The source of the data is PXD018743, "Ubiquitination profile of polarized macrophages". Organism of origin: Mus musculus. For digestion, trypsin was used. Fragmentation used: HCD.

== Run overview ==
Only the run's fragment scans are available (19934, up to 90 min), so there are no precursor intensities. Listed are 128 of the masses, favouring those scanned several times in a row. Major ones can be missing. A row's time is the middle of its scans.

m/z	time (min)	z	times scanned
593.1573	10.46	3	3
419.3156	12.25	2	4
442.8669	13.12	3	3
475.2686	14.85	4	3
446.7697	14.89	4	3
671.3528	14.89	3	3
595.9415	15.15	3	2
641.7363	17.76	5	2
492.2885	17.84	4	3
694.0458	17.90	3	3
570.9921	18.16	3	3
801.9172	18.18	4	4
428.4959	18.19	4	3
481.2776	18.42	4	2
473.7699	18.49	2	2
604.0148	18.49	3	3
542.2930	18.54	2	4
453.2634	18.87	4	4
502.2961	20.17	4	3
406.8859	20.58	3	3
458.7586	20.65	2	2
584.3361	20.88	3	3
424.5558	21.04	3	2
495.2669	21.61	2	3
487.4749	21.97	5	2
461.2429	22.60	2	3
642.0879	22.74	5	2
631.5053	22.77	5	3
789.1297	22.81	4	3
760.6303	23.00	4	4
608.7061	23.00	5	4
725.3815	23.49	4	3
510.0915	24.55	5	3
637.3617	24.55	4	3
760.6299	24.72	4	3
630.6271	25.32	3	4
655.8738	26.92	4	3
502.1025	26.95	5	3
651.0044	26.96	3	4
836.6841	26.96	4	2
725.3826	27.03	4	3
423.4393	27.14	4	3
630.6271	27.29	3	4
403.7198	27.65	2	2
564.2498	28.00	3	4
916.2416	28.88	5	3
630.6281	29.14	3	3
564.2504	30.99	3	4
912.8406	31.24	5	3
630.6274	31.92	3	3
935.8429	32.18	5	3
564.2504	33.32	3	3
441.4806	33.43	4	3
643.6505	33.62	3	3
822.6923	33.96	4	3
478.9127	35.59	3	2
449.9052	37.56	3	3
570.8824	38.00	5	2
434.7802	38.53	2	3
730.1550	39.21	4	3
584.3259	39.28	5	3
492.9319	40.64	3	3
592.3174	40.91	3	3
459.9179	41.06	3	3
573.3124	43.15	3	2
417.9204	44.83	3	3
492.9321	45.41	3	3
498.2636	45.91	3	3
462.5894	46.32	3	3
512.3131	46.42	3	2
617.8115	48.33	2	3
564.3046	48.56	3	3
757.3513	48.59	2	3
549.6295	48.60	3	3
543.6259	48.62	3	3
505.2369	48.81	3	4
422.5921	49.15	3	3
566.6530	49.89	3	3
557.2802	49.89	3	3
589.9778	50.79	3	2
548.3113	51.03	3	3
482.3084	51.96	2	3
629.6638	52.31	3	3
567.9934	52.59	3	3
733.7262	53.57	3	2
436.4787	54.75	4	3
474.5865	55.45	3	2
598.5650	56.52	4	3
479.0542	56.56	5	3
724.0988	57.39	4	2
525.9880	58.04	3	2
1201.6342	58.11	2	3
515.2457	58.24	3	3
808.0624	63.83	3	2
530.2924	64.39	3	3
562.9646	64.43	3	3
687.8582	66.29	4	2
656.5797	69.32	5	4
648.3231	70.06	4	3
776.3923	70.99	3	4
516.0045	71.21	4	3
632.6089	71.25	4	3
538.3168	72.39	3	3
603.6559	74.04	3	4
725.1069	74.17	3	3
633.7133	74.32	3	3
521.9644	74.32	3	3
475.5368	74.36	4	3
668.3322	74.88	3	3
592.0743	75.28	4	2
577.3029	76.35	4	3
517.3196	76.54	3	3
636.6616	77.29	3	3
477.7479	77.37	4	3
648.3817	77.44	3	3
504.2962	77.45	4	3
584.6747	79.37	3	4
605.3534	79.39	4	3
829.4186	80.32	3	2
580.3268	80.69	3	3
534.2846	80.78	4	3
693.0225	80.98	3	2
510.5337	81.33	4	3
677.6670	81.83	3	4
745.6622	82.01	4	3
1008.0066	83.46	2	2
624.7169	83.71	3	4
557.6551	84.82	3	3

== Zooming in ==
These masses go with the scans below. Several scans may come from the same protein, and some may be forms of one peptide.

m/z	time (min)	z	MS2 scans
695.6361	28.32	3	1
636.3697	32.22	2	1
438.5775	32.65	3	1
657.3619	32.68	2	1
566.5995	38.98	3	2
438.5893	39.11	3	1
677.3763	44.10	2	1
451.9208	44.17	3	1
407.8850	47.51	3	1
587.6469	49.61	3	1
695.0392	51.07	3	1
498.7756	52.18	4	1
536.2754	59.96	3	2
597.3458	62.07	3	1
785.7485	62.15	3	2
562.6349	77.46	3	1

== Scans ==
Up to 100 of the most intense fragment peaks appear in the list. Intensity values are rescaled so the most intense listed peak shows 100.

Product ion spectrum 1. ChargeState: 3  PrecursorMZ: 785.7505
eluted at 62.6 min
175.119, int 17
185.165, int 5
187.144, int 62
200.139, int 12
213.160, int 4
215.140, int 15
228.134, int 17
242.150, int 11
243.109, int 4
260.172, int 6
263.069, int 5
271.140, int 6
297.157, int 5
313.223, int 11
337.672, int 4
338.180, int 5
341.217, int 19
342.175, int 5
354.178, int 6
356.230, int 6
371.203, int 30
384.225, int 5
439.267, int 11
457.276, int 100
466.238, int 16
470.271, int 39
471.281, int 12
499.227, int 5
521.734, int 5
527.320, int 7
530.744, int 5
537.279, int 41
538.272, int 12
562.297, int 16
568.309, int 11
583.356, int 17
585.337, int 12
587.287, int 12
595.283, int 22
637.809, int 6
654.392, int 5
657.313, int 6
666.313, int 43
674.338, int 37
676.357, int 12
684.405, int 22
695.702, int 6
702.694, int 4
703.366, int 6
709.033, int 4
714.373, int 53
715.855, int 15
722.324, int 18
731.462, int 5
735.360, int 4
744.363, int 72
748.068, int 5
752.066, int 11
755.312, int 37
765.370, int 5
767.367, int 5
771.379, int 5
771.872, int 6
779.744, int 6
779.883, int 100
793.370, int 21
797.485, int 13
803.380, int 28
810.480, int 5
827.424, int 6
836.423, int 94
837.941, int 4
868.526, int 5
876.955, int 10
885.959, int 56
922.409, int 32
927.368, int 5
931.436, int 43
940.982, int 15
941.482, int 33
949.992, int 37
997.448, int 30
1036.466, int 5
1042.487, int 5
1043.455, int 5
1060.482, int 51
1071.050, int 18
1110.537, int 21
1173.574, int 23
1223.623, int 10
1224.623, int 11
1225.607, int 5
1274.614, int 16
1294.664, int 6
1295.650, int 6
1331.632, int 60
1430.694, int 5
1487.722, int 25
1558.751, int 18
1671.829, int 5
Candidates: {"TLK(gg)QVIAGVGTLEQEHAQYR": "99%"}
Fragment annotation:
175.119,y1
185.165,internal VI-28
187.144,a2
200.139,internal QV-28
213.160,internal VI
215.140,b2
228.134,internal QV
242.150,internal IAG
337.672,y5^2
338.180,y2
341.217,internal QVI
356.230,internal LK(gg)
371.203,internal K(gg)Q
439.267,b3-18
457.276,b3
466.238,y3
470.271,internal K(gg)QV
521.734,y8-18^2
530.744,y8^2
537.279,y4
568.309,b4-17
583.356,internal LK(gg)QV
585.337,b4
587.287,y9^2
637.809,y10^2
657.313,y5-17
666.313,y11^2
674.338,y5
684.405,b5
714.373,y18^3
715.855,y12^2
735.360,y13-18^2
744.363,y13^2
752.066,y19^3
771.379,y14-17^2
779.744,p-18^3
779.883,y14^2
797.485,b6
803.380,y6
827.424,y15-18^2
836.423,y15^2
868.526,b7
876.955,y16-18^2
885.959,y16^2
931.436,y7
940.982,y17-18^2
941.482,y17-17^2
949.992,y17^2
1043.455,y8-17
1060.482,y8
1071.050,y18^2
1173.574,y9
1274.614,y10
1331.632,y11
1430.694,y12
1487.722,y13
1558.751,y14
1671.829,y15

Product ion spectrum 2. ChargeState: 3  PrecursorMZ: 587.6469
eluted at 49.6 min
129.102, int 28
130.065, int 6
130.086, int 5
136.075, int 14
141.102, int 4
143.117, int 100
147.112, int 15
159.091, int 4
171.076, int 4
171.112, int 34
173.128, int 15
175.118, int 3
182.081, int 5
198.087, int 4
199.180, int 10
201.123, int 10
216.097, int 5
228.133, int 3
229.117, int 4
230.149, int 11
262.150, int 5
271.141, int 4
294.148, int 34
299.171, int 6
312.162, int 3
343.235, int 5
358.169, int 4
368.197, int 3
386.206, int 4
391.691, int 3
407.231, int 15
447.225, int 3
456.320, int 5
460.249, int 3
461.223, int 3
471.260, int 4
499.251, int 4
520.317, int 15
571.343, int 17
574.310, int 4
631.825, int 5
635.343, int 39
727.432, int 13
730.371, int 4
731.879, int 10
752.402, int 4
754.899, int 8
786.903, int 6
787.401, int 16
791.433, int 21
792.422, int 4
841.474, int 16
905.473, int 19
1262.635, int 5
Candidates: {"AVQSLDK(gg)NGVDLLM(ox)K": "99%"}
Fragment annotation:
129.102,y1-18
130.086,y1-17
143.117,a2
147.112,y1
171.112,b2
173.128,internal SL-28
198.087,internal QS-18
201.123,internal SL
216.097,internal QS
228.133,internal VQ
229.117,internal LD
230.149,y2-64
271.141,internal NGV
294.148,y2
299.171,b3
343.235,y3-64
358.169,internal DK(gg)
368.197,b4-18
386.206,b4
407.231,y3
456.320,y4-64
520.317,y4
571.343,y5-64
574.310,y9^2
631.825,y10^2
635.343,y5
727.432,y7-64
731.879,y12^2
786.903,y13-18^2
787.401,y13-17^2
791.433,y7
841.474,y8-64
905.473,y8
1262.635,y10

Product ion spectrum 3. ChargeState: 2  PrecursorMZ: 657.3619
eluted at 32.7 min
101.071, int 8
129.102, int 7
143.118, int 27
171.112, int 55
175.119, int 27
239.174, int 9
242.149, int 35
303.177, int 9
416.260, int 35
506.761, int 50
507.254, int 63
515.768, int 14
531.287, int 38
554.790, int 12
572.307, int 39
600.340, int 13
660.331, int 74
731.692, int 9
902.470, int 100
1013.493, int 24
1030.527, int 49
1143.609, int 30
Candidates: {"VAIQK(gg)EDLQR": "99%"}
Fragment annotation:
101.071,Q immonium
143.118,a2
171.112,b2
175.119,y1
242.149,internal IQ
303.177,y2
416.260,y3
506.761,y7-18^2
507.254,y7-17^2
515.768,y7^2
531.287,y4
572.307,y8^2
660.331,y5
902.470,y6
1013.493,y7-17
1030.527,y7
1143.609,y8

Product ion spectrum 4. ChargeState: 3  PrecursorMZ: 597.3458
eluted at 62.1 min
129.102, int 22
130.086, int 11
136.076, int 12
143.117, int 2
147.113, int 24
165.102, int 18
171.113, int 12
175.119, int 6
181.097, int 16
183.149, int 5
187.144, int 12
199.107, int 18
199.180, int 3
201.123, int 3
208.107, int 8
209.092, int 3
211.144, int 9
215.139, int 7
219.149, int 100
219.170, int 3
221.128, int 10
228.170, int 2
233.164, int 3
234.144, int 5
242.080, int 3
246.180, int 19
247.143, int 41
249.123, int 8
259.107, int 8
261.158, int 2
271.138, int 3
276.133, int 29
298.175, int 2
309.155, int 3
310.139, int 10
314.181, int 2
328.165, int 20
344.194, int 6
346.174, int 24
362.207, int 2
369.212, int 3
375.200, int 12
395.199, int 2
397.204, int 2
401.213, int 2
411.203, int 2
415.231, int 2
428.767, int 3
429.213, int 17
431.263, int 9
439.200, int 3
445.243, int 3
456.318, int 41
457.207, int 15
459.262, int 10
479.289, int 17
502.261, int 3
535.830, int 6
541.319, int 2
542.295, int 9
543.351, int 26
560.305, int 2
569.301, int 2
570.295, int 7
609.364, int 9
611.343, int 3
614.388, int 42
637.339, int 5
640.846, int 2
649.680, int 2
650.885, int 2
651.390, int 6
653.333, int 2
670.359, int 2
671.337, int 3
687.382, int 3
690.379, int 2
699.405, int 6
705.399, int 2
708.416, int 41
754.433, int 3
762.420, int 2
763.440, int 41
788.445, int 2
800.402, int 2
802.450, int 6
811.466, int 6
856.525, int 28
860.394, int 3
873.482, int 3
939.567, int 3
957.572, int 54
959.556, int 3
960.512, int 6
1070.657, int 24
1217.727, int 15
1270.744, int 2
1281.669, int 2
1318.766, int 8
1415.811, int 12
Candidates: {"VFQPTFITK(gg)ASPLVK": "99%"}
Fragment annotation:
129.102,y1-18
130.086,y1-17
147.113,y1
171.113,internal PT-28
181.097,internal PT-18
183.149,internal PL-28
187.144,internal IT-28
199.107,internal PT
211.144,internal PL
215.139,internal IT
219.149,a2
221.128,internal TF-28
228.170,y2-18
233.164,internal FI-28
246.180,y2
247.143,b2
249.123,internal TF
261.158,internal FI
276.133,internal FQ
298.175,internal SPL
314.181,internal K(gg)A
328.165,internal PTF-18
344.194,internal TK(gg)
346.174,internal PTF
362.207,internal TFI
369.212,internal ASPL
375.200,b3
401.213,internal K(gg)AS
415.231,internal TK(gg)A
428.767,y7^2
456.318,y4
459.262,internal PTFI
479.289,y8^2
502.261,internal TK(gg)AS
535.830,y9^2
543.351,y5
560.305,internal PTFIT
609.364,y10^2
614.388,y6
650.885,y11-18^2
699.405,y12-18^2
708.416,y12^2
763.440,y13-18^2
802.450,internal PTFITK(gg)
856.525,y7
939.567,y8-18
957.572,y8
1070.657,y9
1217.727,y10
1318.766,y11
1415.811,y12

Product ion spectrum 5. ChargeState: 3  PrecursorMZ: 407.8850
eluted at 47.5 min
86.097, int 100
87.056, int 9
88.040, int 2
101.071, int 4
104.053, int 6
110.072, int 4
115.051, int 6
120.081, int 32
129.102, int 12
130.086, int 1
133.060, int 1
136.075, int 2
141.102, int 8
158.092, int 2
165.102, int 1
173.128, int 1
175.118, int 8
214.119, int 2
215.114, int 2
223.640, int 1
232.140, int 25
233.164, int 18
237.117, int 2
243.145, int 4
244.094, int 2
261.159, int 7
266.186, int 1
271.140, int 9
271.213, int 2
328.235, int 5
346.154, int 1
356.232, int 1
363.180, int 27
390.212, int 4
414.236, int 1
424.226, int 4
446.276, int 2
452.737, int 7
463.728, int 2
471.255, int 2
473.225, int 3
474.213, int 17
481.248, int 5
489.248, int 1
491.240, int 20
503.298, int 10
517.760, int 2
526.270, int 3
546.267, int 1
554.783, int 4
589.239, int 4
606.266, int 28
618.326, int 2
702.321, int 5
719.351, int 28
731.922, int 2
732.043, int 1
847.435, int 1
Candidates: {"IFK(gg)IDQMGR": "99%"}
Fragment annotation:
86.097,L/I immonium
88.040,D immonium
101.071,Q immonium
104.053,M immonium
120.081,F immonium
158.092,y1-17
175.118,y1
215.114,y2-17
232.140,y2
233.164,a2
244.094,internal DQ
261.159,b2
328.235,internal K(gg)I-28
346.154,y3-17
356.232,internal K(gg)I
363.180,y3
390.212,internal FK(gg)
471.255,internal K(gg)ID
474.213,y4-17
481.248,y7^2
491.240,y4
503.298,b3
546.267,y8-17^2
554.783,y8^2
589.239,y5-17
606.266,y5
618.326,internal FK(gg)ID
702.321,y6-17
719.351,y6

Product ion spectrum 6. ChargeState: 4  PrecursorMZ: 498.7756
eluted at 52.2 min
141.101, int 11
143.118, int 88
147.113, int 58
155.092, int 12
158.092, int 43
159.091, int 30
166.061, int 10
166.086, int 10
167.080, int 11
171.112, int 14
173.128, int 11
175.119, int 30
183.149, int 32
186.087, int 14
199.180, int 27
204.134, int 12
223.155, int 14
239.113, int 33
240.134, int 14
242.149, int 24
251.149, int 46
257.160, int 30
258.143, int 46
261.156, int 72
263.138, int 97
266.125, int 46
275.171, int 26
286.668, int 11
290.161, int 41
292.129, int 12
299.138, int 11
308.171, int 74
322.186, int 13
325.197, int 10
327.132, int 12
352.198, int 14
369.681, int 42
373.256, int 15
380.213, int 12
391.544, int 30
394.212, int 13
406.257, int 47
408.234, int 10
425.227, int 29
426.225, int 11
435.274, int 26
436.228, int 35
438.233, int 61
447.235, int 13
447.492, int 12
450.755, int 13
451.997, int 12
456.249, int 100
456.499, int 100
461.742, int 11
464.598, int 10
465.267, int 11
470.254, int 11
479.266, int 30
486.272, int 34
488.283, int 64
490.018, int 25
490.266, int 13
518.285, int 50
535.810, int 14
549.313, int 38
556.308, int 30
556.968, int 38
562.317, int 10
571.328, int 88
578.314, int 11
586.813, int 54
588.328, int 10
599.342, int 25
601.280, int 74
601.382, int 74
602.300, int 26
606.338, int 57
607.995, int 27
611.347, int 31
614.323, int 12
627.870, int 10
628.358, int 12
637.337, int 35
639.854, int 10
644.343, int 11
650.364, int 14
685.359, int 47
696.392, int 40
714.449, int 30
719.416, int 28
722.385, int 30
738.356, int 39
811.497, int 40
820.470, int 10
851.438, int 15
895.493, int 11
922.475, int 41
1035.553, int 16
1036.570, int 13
Candidates: {"GLHQLGLTHLAIHYYQK": "99%"}
Fragment annotation:
143.118,a2
147.113,y1
171.112,b2
223.155,internal LH-28
239.113,internal TH
242.149,internal QL
251.149,internal LH
257.160,y2-18
258.143,y2-17
266.125,internal HQ
275.171,y2
290.161,b3-18
292.129,internal YQ
299.138,internal YY-28
308.171,b3
322.186,internal HLA
327.132,internal YY
352.198,internal LTH
369.681,y5^2
391.544,y9^3
408.234,a4
425.227,y10^3
426.225,y6^2
435.274,internal HLAI
436.228,b4
438.233,y3
456.249,y15^4
456.499,y15^4+i
461.742,y7^2
464.598,b13^3
479.266,b9^2
518.285,y8^2
535.810,b10^2
549.313,b5
571.328,b11^2
586.813,y9^2
588.328,b6-18
606.338,b6
607.995,y15^3
627.870,b12^2
637.337,y10^2
685.359,y11-17^2
696.392,b13^2
719.416,b7
722.385,y12^2
738.356,y5
820.470,b8
851.438,y6
922.475,y7
1035.553,y8

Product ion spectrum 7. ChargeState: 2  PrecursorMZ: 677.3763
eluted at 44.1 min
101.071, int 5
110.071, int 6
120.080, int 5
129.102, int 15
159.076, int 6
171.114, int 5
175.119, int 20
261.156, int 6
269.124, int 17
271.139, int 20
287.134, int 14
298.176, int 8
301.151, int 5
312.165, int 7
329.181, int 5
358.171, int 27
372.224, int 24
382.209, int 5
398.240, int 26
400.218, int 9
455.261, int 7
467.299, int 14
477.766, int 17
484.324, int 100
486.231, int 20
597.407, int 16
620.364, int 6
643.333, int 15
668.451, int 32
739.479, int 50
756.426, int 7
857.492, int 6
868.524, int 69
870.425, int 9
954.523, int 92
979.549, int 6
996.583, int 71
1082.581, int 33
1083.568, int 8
Candidates: {"DK(gg)QEAAIPLVR": "99%"}
Fragment annotation:
101.071,Q immonium
175.119,y1
358.171,b2
467.299,y4-17
484.324,y4
486.231,b3
597.407,y5
668.451,y6
739.479,y7
868.524,y8
870.425,b7
979.549,y9-17
996.583,y9

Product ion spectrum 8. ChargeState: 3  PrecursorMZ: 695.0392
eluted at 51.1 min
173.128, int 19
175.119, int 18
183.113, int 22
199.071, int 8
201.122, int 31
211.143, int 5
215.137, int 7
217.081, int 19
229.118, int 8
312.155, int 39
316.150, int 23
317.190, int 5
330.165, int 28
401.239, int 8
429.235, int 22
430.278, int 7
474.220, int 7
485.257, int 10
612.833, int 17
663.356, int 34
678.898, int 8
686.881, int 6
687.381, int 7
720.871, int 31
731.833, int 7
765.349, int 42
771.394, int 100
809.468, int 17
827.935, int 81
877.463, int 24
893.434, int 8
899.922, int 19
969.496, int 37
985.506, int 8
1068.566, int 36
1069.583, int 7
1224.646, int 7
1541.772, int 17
Candidates: {"LSEVITDTGVVC(cam)HK(gg)LAAR": "99%"}
Fragment annotation:
173.128,a2
175.119,y1
183.113,b2-18
199.071,internal SE-18
201.122,b2
215.137,internal IT
217.081,internal SE
229.118,internal EV
312.155,b3-18
316.150,internal SEV
317.190,y3
330.165,b3
401.239,a4
429.235,b4
430.278,y4
485.257,y7^2
612.833,y10^2
663.356,y11^2
720.871,y12^2
771.394,y13^2
809.468,y6
827.935,y14^2
877.463,y15^2
969.496,y7
985.506,y17^2
1068.566,y8
1224.646,y10
1541.772,y13

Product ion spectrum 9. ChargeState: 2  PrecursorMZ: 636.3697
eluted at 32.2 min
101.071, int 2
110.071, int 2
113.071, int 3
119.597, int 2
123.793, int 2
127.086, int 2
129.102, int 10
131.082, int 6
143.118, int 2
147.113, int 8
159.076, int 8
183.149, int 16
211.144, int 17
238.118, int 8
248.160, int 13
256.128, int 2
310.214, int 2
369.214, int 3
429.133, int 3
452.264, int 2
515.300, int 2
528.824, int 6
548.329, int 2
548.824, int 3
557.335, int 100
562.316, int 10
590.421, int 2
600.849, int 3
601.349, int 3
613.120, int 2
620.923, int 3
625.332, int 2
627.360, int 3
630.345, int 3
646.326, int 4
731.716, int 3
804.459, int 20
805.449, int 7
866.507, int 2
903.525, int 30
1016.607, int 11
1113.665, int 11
Candidates: {"ASPLVK(gg)NSITK": "99%"}
Fragment annotation:
129.102,y1-18
131.082,a2
147.113,y1
159.076,b2
183.149,internal PL-28
211.144,internal PL
238.118,b3-18
248.160,y2
256.128,b3
310.214,internal PLV
369.214,b4
452.264,y7^2
548.329,y9-18^2
548.824,y9-17^2
557.335,y9^2
562.316,y5
600.849,y10^2
601.349,y10^2+i
627.360,p-18^2
804.459,y6
903.525,y7
1016.607,y8
1113.665,y9

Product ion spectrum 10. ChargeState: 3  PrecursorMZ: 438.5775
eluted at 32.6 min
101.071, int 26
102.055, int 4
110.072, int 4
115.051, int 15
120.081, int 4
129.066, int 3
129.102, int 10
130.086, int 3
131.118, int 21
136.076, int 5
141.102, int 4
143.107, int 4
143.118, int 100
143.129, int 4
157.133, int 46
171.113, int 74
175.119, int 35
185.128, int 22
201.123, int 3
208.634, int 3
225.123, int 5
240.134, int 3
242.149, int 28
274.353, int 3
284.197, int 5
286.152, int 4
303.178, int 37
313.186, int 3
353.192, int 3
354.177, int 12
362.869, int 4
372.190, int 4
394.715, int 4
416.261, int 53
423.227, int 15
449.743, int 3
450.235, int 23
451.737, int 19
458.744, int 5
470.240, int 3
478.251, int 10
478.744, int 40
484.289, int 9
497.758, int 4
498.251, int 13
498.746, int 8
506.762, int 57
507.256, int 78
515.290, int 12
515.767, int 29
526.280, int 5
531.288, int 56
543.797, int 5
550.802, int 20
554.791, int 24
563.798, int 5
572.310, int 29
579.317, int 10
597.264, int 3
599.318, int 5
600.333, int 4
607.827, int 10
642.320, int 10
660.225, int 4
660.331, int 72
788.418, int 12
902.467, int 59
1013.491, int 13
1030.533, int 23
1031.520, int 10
The same neutral mass as scan 3, at another charge and at about the same time. Recurring here: scan 3's y2, y3, y4, y5, y6, y7, y7^2 and y8^2.
Candidates: {"VAIQK(gg)EDLQR": "99%"}
Fragment annotation:
101.071,Q immonium
102.055,E immonium
143.118,a2
157.133,internal AI-28
171.113,b2
175.119,y1
185.128,internal AI
208.634,y3^2
242.149,internal IQ
284.197,b3
286.152,y2-17
303.178,y2
313.186,internal AIQ
354.177,internal K(gg)E-18
372.190,internal K(gg)E
416.261,y3
451.737,y6^2
484.289,internal IQK(gg)
497.758,b8-17^2
506.762,y7-18^2
507.256,y7-17^2
515.767,y7^2
531.288,y4
563.798,y8-17^2
572.310,y8^2
599.318,y9-17^2
607.827,y9^2
642.320,y5-18
660.331,y5
902.467,y6
1013.491,y7-17
1030.533,y7

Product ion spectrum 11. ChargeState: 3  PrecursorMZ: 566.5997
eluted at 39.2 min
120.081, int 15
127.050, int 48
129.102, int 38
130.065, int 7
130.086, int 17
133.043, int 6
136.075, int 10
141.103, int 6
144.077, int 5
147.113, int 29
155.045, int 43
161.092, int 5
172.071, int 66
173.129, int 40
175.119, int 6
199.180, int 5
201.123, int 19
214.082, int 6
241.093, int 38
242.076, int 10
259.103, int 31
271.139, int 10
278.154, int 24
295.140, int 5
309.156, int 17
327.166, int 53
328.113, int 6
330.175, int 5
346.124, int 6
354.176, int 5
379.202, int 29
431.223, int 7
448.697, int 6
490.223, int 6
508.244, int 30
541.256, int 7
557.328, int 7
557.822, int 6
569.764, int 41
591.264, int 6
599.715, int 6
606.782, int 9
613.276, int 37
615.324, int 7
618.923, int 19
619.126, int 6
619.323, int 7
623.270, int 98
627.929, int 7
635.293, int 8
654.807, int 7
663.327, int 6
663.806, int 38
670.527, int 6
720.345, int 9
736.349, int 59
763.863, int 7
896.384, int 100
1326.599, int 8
Candidates: {"GNSLTSK(gg)C(cam)IDETMK": "99%"}
Fragment annotation:
129.102,y1-18
130.086,y1-17
133.043,C(cam) immonium
144.077,a2
147.113,y1
155.045,b2-17
172.071,b2
173.129,internal SL-28
201.123,internal SL
241.093,b3-18
242.076,b3-17
259.103,b3
278.154,y2
328.113,internal DET-18
330.175,internal SK(gg)
346.124,internal DET
354.176,b4-18
379.202,y3
431.223,internal TSK(gg)
448.697,y7^2
508.244,y4
569.764,y8^2
613.276,y9^2
623.270,y5
654.807,y10-18^2
663.806,y10^2
720.345,y11^2
736.349,y6
763.863,y12^2
896.384,y7
1326.599,y10

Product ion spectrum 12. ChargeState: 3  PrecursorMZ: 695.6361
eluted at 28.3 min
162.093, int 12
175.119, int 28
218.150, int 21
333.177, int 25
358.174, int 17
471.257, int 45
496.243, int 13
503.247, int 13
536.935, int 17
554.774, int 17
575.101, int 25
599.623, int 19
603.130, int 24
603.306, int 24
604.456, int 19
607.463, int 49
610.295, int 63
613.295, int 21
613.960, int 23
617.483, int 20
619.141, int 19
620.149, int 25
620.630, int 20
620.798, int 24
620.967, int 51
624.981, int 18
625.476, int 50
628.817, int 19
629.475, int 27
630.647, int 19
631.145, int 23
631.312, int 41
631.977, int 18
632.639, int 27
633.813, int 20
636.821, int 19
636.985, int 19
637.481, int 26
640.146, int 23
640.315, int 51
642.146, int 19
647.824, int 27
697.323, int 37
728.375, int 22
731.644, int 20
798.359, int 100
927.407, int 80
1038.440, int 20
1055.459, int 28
Candidates: {"DK(gg)ISDNNEQETSNYDAK": "99%"}
Fragment annotation:
218.150,y2
333.177,y3
358.174,b2
471.257,b3
496.243,y4
610.295,y5
697.323,y6
798.359,y7
927.407,y8
1038.440,y9-17
1055.459,y9

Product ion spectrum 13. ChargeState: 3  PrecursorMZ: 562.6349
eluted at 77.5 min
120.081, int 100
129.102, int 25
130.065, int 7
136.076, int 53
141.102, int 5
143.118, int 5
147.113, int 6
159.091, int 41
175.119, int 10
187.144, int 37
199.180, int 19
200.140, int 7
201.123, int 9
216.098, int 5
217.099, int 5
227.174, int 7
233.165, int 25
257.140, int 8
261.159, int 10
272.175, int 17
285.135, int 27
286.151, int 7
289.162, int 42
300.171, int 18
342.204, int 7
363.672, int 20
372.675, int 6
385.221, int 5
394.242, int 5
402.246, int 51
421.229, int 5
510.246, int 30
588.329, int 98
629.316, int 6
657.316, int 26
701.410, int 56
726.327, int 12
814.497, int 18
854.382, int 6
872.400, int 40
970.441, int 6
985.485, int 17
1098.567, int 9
Candidates: {"HFPQFSQILWIGGR": "99%"}
Fragment annotation:
120.081,F immonium
159.091,W immonium
175.119,y1
199.180,internal IL-28
216.098,internal SQ
227.174,internal IL
257.140,a2
272.175,internal LW-28
285.135,b2
286.151,y5-17^2
289.162,y3
300.171,internal LW
363.672,b6-18^2
372.675,b6^2
385.221,y4-17
402.246,y4
510.246,b4
588.329,y5
629.316,a5
657.316,b5
701.410,y6
814.497,y7
872.400,b7
985.485,b8
1098.567,b9

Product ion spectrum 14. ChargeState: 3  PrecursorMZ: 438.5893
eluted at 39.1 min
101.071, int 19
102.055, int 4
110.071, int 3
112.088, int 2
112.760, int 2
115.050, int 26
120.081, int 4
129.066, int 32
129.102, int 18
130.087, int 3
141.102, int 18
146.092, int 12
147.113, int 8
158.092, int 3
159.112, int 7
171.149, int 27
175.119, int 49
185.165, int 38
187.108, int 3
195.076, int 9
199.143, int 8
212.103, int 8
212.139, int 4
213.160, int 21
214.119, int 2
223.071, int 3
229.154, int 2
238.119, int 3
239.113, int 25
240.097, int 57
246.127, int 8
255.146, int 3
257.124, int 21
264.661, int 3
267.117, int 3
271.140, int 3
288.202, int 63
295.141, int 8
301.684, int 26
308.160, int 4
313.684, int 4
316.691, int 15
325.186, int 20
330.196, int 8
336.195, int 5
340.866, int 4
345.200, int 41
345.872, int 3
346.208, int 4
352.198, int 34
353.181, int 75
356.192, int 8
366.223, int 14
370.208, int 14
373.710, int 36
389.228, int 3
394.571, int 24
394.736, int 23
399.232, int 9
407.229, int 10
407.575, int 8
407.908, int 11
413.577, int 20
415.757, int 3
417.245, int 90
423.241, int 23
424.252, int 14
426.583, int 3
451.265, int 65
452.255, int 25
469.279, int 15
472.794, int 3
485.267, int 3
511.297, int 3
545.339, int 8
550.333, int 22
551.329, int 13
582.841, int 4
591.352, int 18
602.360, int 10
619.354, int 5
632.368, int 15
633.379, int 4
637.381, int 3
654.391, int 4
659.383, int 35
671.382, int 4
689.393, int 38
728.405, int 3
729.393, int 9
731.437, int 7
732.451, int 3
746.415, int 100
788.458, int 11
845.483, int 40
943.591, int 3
Candidates: {"QQLVVSK(gg)ELR": "99%"}
Fragment annotation:
101.071,a1
102.055,E immonium
112.088,R-17 immonium
158.092,y1-17
159.112,internal VS-28
171.149,internal VV-28
175.119,y1
185.165,internal LV-28
187.108,internal VS
199.143,internal VV
213.160,internal LV
239.113,b2-18
240.097,b2-17
257.124,b2
288.202,y2
330.196,y4^2
352.198,b3-18
353.181,b3-17
370.208,b3
373.710,y5^2
399.232,y3-18
417.245,y3
423.241,y6^2
451.265,b4-18
469.279,b4
550.333,b5-18
659.383,y4
728.405,y5-18
729.393,y5-17
746.415,y5
845.483,y6

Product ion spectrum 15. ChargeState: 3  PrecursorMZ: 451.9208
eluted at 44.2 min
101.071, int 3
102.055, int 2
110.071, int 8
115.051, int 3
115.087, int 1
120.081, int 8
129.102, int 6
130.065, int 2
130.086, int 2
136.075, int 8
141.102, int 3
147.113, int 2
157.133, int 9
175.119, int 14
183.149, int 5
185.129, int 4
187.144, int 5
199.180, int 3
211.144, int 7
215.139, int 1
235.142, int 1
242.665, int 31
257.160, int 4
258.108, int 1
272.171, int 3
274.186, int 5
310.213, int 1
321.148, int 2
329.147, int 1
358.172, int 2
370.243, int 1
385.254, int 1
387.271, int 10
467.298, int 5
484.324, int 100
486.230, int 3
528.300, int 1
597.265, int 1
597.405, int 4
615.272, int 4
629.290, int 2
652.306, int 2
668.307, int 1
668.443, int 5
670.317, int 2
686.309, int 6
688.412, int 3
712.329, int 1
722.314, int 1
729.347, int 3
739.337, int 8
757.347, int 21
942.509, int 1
Same neutral mass as scan 7, in a different charge state and at about the same time. Recurring here: that scan's b2, b3, y1, y4, y5 and y6.
Candidates: {"DK(gg)QEAAIPLVR": "99%"}
Fragment annotation:
101.071,Q immonium
102.055,E immonium
157.133,internal AI-28
175.119,y1
183.149,internal IP-28
185.129,internal AI
211.144,internal IP
242.665,y4^2
257.160,y2-17
258.108,internal QE
274.186,y2
310.213,internal PLV
329.147,internal QEA
358.172,b2
370.243,y7^2
387.271,y3
467.298,y4-17
484.324,y4
486.230,b3
597.265,b4-18
597.405,y5
615.272,b4
668.443,y6
686.309,b5
729.347,a6
739.337,b6-18
757.347,b6

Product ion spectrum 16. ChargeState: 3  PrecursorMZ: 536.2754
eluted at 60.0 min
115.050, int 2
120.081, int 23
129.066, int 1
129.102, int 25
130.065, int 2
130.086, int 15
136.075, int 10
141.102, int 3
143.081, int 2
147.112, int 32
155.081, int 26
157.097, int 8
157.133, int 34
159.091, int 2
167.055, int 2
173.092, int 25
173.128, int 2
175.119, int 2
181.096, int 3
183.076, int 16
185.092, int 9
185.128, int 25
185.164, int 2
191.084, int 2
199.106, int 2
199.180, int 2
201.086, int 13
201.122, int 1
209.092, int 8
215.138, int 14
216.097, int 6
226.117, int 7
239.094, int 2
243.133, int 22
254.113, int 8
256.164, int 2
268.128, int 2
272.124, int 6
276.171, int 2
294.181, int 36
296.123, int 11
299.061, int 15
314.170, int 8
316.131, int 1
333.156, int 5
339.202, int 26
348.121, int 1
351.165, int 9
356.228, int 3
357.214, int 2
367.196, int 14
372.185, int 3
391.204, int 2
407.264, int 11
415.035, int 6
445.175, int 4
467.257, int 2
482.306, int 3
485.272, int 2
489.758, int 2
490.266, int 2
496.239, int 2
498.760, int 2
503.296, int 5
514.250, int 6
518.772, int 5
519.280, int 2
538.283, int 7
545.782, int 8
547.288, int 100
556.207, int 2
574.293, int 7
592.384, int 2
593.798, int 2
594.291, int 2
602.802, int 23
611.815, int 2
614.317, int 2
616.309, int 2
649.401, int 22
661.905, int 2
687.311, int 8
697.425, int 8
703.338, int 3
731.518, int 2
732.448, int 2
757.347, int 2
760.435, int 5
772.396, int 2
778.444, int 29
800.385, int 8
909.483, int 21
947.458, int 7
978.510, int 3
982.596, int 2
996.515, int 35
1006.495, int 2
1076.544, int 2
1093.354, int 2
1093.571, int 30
Candidates: {"EAALEPSMEK(gg)IFK": "99%"}
Fragment annotation:
120.081,F immonium
129.102,y1-18
130.086,y1-17
143.081,internal AA
147.112,y1
157.097,internal PS-28
157.133,internal AL-28
173.092,a2
183.076,b2-18
185.092,internal PS
185.128,internal AL
201.086,b2
215.138,internal LE-28
243.133,internal LE
254.113,b3-18
256.164,internal AAL
272.124,b3
276.171,y2-18
294.181,y2
314.170,internal ALE
316.131,internal PSM
348.121,internal SME
356.228,internal K(gg)I
367.196,b4-18
372.185,internal EK(gg)
407.264,y3
445.175,internal EPSM
467.257,internal EK(gg)I-18
485.272,internal EK(gg)I
489.758,y7-18^2
496.239,b5-18
498.760,y7^2
503.296,internal K(gg)IF
514.250,b5
538.283,y8-18^2
547.288,y8^2
602.802,y9-18^2
611.815,y9^2
616.309,internal MEK(gg)I
649.401,y4
687.311,internal PSMEK(gg)
760.435,y5-18
778.444,y5
909.483,y6
978.510,y7-18
996.515,y7
1076.544,y8-17
1093.571,y8

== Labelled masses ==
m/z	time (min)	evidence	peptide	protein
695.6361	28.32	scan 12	DK(gg)ISDNNEQETSNYDAK	Gtf3c3
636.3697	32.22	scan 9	ASPLVK(gg)NSITK	Ghitm
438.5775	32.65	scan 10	VAIQK(gg)EDLQR	Rasa3
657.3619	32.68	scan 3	VAIQK(gg)EDLQR	Rasa3
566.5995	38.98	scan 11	GNSLTSK(gg)C(cam)IDETMK	Rasa3
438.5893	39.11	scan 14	QQLVVSK(gg)ELR	Klhl9 (or a close relative)
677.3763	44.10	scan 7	DK(gg)QEAAIPLVR	Rasa3
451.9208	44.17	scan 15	DK(gg)QEAAIPLVR	Rasa3
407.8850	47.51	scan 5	IFK(gg)IDQMGR	Ghitm
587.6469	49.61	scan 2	AVQSLDK(gg)NGVDLLM(ox)K	Arpc5
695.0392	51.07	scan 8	LSEVITDTGVVC(cam)HK(gg)LAAR	Rasa3
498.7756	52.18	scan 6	GLHQLGLTHLAIHYYQK	Gtf3c3
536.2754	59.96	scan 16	EAALEPSMEK(gg)IFK	Ghitm
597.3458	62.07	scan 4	VFQPTFITK(gg)ASPLVK	Ghitm
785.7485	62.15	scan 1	TLK(gg)QVIAGVGTLEQEHAQYR	Rasa3
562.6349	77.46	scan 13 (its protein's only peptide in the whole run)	HFPQFSQILWIGGR	Ddx55 (rests on one peptide)

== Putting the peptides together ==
- Scans 1, 3, 7, 8, 10, 11 and 15: 5 peptides of Ras GTPase-activating protein 3 (Rasa3, Q60790). These scans cover residues 95-104, 133-150, 330-340, 372-385 and 779-798 of its 834 residues.
- Scans 4, 5, 9 and 16: 4 peptides of Growth hormone-inducible transmembrane protein (Ghitm, Q91VC9). These scans cover residues 16-35 and 65-83 of its 346 residues.
- Scans 6 and 12: 2 peptides of General transcription factor IIIC, polypeptide 3 (Gtf3c3, Q3TMP1). These scans cover residues 590-606 and 816-832 of its 882 residues.